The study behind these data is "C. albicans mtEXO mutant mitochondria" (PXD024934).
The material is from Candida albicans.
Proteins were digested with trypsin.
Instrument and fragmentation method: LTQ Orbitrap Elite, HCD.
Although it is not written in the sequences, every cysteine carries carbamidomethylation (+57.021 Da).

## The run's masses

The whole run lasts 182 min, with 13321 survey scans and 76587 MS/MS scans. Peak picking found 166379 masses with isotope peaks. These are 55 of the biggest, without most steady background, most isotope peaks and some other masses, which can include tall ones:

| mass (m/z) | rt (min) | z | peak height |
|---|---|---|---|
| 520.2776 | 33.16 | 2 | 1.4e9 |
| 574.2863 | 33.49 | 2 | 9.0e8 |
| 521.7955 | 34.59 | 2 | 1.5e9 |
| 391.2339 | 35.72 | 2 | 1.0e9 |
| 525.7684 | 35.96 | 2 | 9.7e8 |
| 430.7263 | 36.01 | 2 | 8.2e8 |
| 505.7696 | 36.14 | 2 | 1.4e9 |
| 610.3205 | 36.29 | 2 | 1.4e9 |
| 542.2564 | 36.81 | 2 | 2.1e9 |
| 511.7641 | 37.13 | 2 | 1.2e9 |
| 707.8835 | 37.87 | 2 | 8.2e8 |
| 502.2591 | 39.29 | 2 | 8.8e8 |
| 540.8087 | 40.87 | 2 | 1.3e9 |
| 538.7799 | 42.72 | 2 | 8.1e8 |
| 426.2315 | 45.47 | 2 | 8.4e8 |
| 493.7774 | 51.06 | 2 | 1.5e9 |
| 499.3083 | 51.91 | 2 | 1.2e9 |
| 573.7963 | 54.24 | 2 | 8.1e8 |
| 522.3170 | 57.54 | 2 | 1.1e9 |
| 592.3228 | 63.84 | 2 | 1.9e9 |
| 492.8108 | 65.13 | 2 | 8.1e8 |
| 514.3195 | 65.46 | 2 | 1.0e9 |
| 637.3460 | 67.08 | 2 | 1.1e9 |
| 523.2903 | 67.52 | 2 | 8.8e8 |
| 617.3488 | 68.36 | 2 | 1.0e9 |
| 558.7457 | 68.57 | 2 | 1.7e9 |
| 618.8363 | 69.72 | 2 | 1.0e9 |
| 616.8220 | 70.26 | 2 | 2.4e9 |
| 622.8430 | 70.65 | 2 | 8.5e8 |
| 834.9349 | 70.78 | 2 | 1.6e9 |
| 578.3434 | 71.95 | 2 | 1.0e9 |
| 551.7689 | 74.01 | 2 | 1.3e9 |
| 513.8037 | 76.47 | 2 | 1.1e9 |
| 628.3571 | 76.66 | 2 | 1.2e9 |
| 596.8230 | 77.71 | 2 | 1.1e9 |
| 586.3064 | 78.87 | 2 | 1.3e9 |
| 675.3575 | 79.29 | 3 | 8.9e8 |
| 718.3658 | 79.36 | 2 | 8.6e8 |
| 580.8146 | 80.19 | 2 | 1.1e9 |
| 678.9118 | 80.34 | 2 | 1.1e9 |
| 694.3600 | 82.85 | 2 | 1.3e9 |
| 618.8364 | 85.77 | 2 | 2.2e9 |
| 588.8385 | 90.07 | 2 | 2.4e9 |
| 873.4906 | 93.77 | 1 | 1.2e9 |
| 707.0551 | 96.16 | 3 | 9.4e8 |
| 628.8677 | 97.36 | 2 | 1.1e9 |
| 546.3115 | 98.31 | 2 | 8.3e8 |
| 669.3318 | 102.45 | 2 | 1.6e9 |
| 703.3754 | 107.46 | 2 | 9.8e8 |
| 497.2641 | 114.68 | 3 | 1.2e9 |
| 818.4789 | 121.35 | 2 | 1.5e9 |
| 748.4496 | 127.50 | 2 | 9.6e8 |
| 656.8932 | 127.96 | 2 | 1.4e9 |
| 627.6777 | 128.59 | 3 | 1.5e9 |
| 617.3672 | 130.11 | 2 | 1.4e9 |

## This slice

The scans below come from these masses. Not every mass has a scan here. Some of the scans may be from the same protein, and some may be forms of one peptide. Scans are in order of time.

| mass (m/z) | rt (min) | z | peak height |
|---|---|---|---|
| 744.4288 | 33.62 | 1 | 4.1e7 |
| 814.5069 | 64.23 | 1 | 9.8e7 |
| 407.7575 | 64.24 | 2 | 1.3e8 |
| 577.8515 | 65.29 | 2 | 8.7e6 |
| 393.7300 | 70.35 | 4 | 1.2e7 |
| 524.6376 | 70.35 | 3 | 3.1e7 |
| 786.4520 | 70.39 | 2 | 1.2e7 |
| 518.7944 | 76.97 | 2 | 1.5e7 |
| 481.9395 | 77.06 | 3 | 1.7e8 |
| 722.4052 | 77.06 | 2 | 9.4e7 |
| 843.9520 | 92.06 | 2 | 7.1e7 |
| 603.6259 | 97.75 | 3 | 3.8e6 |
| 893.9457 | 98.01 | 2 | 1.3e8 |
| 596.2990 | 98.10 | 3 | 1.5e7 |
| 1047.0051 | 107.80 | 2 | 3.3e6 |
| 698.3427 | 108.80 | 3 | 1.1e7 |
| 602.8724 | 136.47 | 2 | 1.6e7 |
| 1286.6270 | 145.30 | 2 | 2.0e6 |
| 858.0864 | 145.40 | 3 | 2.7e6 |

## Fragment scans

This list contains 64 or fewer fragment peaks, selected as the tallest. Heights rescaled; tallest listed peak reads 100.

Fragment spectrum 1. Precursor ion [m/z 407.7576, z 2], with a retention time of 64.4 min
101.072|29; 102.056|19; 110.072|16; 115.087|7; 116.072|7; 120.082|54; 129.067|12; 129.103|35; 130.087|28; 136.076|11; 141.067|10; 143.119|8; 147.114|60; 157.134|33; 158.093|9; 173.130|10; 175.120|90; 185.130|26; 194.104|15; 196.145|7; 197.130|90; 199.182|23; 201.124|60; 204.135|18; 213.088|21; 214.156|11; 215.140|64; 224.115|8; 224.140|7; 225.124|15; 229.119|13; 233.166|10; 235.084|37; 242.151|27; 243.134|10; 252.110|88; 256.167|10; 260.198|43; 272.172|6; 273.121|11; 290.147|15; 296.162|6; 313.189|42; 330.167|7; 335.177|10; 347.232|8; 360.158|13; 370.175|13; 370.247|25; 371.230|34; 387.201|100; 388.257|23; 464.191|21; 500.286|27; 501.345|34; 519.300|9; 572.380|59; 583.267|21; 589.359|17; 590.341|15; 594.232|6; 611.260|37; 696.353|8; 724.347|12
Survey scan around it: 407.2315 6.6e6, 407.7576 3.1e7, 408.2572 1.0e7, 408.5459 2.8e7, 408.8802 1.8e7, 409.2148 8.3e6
Fragment matches: 101.072: imm Q | 102.056: a1 | 129.103: y1-H2O | 130.087: y1-NH3 | 147.114: y1 | 215.140: a2 | 225.124: b2-H2O | 243.134: b2 | 260.198: y2 | 296.162: b3-H2O | 313.189: ALQ internal | 370.247: y3-H2O | 371.230: y3-NH3 | 388.257: y3 | 501.345: y4 | 572.380: y5
Suggested sequence: ELALQIK
Confidence: 0.90

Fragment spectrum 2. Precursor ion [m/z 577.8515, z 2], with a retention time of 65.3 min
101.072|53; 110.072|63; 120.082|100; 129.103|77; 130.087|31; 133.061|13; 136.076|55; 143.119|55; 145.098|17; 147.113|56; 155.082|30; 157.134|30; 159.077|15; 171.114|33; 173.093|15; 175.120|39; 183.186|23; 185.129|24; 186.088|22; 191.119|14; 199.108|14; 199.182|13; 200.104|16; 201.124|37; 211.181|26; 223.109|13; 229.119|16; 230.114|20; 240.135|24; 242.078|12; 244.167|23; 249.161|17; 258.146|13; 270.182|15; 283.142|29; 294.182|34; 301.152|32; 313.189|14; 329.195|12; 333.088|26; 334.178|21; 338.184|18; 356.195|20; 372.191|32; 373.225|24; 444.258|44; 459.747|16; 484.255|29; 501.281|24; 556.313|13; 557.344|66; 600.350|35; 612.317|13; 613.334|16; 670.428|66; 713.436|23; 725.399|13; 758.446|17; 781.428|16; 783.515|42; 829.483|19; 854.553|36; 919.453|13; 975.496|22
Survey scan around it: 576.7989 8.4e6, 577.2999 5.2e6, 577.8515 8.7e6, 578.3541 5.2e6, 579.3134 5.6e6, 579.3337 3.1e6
Fragment matches: 101.072: imm Q | 145.098: a2 | 155.082: b2-H2O | 173.093: b2 | 175.120: y1 | 283.142: b3-H2O | 301.152: b3 | 313.189: QAL internal | 356.195: y3-NH3 | 372.191: b4 | 373.225: y3 | 444.258: y4 | 557.344: y5 | 670.428: y6 | 783.515: y7 | 854.553: y8
Suggested sequence: ATQALILAPTR
Confidence: 0.99

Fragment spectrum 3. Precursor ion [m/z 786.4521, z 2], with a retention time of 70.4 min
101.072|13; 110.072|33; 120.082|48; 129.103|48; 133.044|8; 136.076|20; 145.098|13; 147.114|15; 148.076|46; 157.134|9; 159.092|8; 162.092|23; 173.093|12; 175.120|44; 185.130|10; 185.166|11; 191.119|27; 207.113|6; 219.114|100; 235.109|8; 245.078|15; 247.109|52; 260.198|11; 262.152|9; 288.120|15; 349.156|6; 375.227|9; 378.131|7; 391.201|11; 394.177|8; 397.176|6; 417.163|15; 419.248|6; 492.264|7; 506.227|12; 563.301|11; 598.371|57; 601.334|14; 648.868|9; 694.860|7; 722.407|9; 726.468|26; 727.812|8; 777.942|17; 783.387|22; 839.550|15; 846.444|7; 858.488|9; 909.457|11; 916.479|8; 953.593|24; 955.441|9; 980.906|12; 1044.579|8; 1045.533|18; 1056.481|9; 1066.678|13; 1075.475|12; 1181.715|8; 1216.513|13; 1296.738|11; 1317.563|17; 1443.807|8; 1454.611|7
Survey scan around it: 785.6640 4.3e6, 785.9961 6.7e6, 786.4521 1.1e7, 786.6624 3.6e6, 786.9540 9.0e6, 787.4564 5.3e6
Fragment matches: 120.082: imm F | 175.120: y1 | 378.131: FDD internal | 391.201: b3 | 506.227: b4 | 598.371: y5 | 648.868: y11 2+ | 722.407: y12 2+ | 726.468: y6 | 777.942: parent-NH3 2+ | 839.550: y7 | 846.444: b7 | 953.593: y8 | 1066.678: y9 | 1181.715: y10 | 1296.738: y11 | 1443.807: y12
Suggested sequence: KFDDLNLKPNIVR
Confidence: 0.99

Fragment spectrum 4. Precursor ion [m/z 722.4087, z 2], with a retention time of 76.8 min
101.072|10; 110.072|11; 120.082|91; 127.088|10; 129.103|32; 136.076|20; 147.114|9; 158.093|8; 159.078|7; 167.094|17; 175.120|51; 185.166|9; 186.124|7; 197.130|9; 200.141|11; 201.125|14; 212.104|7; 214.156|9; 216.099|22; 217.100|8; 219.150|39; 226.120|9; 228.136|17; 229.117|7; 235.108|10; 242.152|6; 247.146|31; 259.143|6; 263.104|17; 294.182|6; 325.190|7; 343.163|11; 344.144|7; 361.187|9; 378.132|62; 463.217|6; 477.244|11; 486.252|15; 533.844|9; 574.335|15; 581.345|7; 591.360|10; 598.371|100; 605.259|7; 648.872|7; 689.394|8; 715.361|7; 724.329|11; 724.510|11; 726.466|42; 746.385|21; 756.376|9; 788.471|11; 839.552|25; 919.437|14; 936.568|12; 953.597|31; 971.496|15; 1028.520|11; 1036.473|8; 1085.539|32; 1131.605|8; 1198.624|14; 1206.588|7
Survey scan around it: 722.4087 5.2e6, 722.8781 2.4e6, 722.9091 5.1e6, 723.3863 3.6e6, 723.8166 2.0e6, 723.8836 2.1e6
Compared with scan 3, this peptide measures about 128.09 Da lighter. The peaks in common include that scan's y1, y5, y6, y7, y8 and y11 2+. Shifted by that mass: scan 3's b4 to 378.132 (b3 here).
Fragment matches: 120.082: imm F | 158.093: y1-NH3 | 175.120: y1 | 200.141: LN-CO internal | 212.104: PN internal | 228.136: LN internal | 235.108: a2 | 263.104: b2 | 325.190: PNI internal | 343.163: DLN internal | 378.132: b3 | 533.844: y9 2+ | 581.345: y5-NH3 | 591.360: y10 2+ | 598.371: y5 | 605.259: b5 | 648.872: y11 2+ | 726.466: y6 | 839.552: y7 | 936.568: y8-NH3 | 953.597: y8
Suggested sequence: FDDLNLKPNIVR
Confidence: 0.99

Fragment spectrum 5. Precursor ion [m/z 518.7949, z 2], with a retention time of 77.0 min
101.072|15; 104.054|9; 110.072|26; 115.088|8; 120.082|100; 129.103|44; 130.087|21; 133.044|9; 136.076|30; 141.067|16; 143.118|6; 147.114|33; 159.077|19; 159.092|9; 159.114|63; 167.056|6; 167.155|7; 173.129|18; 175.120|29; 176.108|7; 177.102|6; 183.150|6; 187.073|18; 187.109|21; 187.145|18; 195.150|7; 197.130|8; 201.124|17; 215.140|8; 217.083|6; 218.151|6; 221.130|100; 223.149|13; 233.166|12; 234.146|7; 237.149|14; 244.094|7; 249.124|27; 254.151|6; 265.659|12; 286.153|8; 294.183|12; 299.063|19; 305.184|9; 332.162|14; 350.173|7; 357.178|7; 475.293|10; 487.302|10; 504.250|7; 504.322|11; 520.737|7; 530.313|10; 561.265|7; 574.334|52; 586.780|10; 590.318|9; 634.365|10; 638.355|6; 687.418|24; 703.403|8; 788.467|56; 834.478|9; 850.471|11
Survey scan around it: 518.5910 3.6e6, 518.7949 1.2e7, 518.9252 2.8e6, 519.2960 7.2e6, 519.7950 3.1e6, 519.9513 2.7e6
Fragment matches: 101.072: imm Q | 120.082: imm F | 175.120: y1 | 221.130: a2 | 249.124: b2 | 286.153: y2-NH3 | 332.162: b3-H2O | 350.173: b3 | 487.302: y4 | 574.334: y5 | 687.418: y6 | 788.467: y7
Suggested sequence: TFTISALQR
Confidence: 0.99

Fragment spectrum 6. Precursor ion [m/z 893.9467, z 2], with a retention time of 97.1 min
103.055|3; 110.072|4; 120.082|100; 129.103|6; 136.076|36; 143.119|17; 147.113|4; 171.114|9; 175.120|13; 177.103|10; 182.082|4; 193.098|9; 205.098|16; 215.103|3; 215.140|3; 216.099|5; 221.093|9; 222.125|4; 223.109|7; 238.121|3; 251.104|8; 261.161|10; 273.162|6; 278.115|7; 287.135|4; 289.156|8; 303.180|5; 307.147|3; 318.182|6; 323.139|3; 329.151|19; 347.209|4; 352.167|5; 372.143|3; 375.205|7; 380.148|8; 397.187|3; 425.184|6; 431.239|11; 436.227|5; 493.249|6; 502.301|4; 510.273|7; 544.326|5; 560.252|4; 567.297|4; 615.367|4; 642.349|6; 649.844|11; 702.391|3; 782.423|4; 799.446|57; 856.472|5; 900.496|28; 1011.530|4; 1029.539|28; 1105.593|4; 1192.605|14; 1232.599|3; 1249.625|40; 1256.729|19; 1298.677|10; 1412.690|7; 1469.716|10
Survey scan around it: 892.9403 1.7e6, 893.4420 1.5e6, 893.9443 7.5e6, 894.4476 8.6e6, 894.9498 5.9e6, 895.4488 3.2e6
Fragment matches: 120.082: imm F | 136.076: imm Y | 143.119: a2 | 171.114: b2 | 175.120: y1 | 177.103: FG-CO internal | 193.098: GY-CO internal | 205.098: FG internal | 221.093: GY internal | 261.161: IF internal | 278.115: GYG internal | 303.180: y2 | 318.182: b3 | 347.209: a4 | 375.205: b4 | 425.184: FGYG internal | 431.239: y3 | 544.326: y4 | 615.367: y5 | 702.391: y6 | 782.423: y7-NH3 | 799.446: y7 | 900.496: y8 | 1011.530: y9-H2O | 1029.539: y9 | 1192.605: y10 | 1232.599: y11-NH3 | 1249.625: y11 | 1412.690: y12 | 1469.716: y13
Suggested sequence: GIFGYGYETPSAIQQR
Confidence: 0.99

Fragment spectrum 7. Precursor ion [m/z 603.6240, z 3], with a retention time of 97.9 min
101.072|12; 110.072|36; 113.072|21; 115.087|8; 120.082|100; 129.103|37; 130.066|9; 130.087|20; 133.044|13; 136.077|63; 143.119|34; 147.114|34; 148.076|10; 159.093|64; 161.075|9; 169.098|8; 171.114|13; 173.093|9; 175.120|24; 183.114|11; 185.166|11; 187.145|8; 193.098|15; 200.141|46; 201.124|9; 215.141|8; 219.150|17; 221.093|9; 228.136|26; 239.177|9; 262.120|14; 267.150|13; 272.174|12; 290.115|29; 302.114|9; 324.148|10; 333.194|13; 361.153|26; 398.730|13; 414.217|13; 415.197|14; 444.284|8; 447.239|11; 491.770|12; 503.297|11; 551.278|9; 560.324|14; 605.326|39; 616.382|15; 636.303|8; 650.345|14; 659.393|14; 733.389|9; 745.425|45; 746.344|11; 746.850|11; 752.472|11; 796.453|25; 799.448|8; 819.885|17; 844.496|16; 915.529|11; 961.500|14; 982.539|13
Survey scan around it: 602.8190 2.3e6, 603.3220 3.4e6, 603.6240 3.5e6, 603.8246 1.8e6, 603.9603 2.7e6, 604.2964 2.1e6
Fragment matches: no assignments
Suggested sequence: unidentified

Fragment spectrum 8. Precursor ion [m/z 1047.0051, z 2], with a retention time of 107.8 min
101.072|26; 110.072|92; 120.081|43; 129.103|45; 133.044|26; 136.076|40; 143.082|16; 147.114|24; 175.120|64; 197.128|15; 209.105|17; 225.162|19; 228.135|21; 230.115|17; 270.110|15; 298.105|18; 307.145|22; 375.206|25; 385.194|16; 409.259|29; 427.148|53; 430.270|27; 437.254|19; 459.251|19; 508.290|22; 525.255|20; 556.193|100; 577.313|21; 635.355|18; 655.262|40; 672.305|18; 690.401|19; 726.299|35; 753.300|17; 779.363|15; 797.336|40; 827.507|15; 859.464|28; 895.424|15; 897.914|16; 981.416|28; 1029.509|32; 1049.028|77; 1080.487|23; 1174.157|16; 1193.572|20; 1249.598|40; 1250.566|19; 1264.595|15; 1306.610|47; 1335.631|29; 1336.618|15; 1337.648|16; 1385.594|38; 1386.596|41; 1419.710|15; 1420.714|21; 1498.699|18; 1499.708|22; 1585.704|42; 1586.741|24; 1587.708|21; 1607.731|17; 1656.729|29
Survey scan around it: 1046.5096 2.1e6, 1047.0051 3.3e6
Fragment matches: 110.072: imm H | 120.081: imm F | 175.120: y1 | 228.135: IGG internal | 409.259: a4 | 437.254: b4 | 508.290: b5 | 577.313: b6-H2O | 635.355: y5 | 672.305: b14 2+ | 690.401: b7-H2O | 1385.594: y13 | 1386.596: y13 isotope | 1498.699: y14 | 1499.708: y14 isotope | 1585.704: y15 | 1656.729: y16
Suggested sequence: VTVHASIGGTSMSDDIEAFR
Confidence: 0.90

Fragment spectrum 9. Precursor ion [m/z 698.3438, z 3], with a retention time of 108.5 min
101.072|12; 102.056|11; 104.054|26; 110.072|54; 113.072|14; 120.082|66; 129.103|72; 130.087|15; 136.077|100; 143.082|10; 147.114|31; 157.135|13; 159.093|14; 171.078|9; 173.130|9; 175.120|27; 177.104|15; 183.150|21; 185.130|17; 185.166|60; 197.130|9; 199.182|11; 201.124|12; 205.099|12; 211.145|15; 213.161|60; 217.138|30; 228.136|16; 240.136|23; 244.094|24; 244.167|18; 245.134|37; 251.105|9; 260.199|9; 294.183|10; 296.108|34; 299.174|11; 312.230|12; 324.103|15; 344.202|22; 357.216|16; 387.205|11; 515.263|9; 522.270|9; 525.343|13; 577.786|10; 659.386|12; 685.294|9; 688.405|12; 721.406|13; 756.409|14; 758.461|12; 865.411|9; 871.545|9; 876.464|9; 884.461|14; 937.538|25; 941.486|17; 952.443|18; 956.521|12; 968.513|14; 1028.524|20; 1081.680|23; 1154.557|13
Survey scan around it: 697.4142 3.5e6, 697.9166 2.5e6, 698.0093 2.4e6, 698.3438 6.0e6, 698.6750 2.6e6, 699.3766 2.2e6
Fragment matches: 102.056: imm E | 104.054: imm M | 110.072: imm H | 120.082: imm F | 173.130: a2 | 175.120: y1 | 201.124: b2 | 522.270: y4 | 865.411: y7 | 952.443: y8
Suggested sequence: VTVHASIGGTSMSDDIEAFR
Confidence: 0.90

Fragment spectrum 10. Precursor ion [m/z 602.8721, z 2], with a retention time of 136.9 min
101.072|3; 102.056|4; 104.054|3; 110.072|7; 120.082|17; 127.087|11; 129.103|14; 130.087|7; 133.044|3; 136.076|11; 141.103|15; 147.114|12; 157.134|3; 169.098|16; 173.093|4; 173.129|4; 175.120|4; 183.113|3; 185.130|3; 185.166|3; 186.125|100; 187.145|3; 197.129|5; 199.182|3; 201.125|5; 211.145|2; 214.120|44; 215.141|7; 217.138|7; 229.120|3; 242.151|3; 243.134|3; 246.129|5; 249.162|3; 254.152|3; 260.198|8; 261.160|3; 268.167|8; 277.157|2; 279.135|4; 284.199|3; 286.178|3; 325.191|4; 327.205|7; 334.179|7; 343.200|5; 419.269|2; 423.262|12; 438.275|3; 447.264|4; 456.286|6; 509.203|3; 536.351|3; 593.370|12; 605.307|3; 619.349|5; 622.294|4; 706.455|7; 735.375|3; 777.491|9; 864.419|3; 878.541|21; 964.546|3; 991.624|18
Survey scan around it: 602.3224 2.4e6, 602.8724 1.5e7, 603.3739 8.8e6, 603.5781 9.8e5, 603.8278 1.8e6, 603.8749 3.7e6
Fragment matches: 129.103: y1-H2O | 130.087: y1-NH3 | 136.076: imm Y | 147.114: y1 | 157.134: AI-CO internal | 173.093: TA internal | 185.130: AI internal | 186.125: a2 | 187.145: IT-CO internal | 197.129: IT-H2O internal | 214.120: b2 | 215.141: IT internal | 242.151: AIG internal | 249.162: LY-CO internal | 260.198: y2 | 268.167: ITA-H2O internal | 277.157: LY internal | 284.199: IGL internal | 286.178: ITA internal | 327.205: b3 | 334.179: GLY internal | 343.200: TAIG internal | 423.262: y3 | 447.264: IGLY internal | 536.351: y4 | 593.370: y5 | 706.455: y6 | 777.491: y7 | 878.541: y8 | 991.624: y9
Suggested sequence: NVITAIGLYLK
Confidence: 0.99

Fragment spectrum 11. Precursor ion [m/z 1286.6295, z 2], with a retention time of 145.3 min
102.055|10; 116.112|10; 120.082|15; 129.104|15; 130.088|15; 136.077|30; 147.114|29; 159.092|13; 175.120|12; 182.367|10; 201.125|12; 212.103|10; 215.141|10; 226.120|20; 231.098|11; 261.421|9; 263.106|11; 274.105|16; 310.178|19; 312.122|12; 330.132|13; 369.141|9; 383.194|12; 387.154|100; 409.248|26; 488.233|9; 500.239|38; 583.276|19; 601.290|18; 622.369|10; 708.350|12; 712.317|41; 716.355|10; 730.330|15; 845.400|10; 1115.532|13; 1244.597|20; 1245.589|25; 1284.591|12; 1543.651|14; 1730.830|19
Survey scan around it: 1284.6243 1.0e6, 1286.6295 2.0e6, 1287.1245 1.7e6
Fragment matches: 102.055: imm E | 129.104: y1-H2O | 130.088: y1-NH3 | 136.077: imm Y | 147.114: y1 | 215.141: IT internal | 231.098: TE internal | 274.105: SEG internal | 310.178: y2 | 312.122: b3-H2O | 330.132: b3 | 369.141: b4-H2O | 387.154: b4 | 409.248: y3 | 500.239: b5 | 583.276: b6-H2O | 601.290: b6 | 712.317: b7-H2O | 730.330: b7 | 1244.597: y10
Suggested sequence: [Acetyl]-ASEGITEIDSGLIETNYDNVVYK
Confidence: 0.90

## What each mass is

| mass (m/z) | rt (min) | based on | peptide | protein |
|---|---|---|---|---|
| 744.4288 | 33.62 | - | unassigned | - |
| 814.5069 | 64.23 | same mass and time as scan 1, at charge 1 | ELALQIK | TIF1 (or a close relative) |
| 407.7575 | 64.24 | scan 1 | ELALQIK | TIF1 (or a close relative) |
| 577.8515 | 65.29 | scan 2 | ATQALILAPTR | TIF1 |
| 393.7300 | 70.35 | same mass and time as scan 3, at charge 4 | KFDDLNLKPNIVR | TIF1 |
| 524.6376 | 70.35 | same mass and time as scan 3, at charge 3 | KFDDLNLKPNIVR | TIF1 |
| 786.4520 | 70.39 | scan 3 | KFDDLNLKPNIVR | TIF1 |
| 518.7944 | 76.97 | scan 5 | TFTISALQR | TIF1 |
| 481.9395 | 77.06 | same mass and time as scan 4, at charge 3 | FDDLNLKPNIVR | TIF1 |
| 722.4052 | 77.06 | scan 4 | FDDLNLKPNIVR | TIF1 |
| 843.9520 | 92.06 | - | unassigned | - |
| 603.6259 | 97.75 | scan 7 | unassigned | - |
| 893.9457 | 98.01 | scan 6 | GIFGYGYETPSAIQQR | TIF1 |
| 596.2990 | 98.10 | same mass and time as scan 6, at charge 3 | GIFGYGYETPSAIQQR | TIF1 |
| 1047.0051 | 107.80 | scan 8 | VTVHASIGGTSMSDDIEAFR | TIF1 |
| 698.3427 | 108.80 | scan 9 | VTVHASIGGTSMSDDIEAFR | TIF1 |
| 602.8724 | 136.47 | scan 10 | NVITAIGLYLK | TIF1 |
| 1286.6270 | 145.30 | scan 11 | [Acetyl]-ASEGITEIDSGLIETNYDNVVYK | TIF1 |
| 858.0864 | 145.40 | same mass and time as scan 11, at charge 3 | [Acetyl]-ASEGITEIDSGLIETNYDNVVYK | TIF1 |

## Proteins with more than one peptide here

- Scans 1, 2, 3, 4, 5, 6, 8, 9, 10 and 11: 9 peptides of ATP-dependent RNA helicase eIF4A (TIF1, P87206). These scans cover residues 2-52, 76-84 and 91-139 of its 397 residues. 1 of the peptides could also come from a close relative.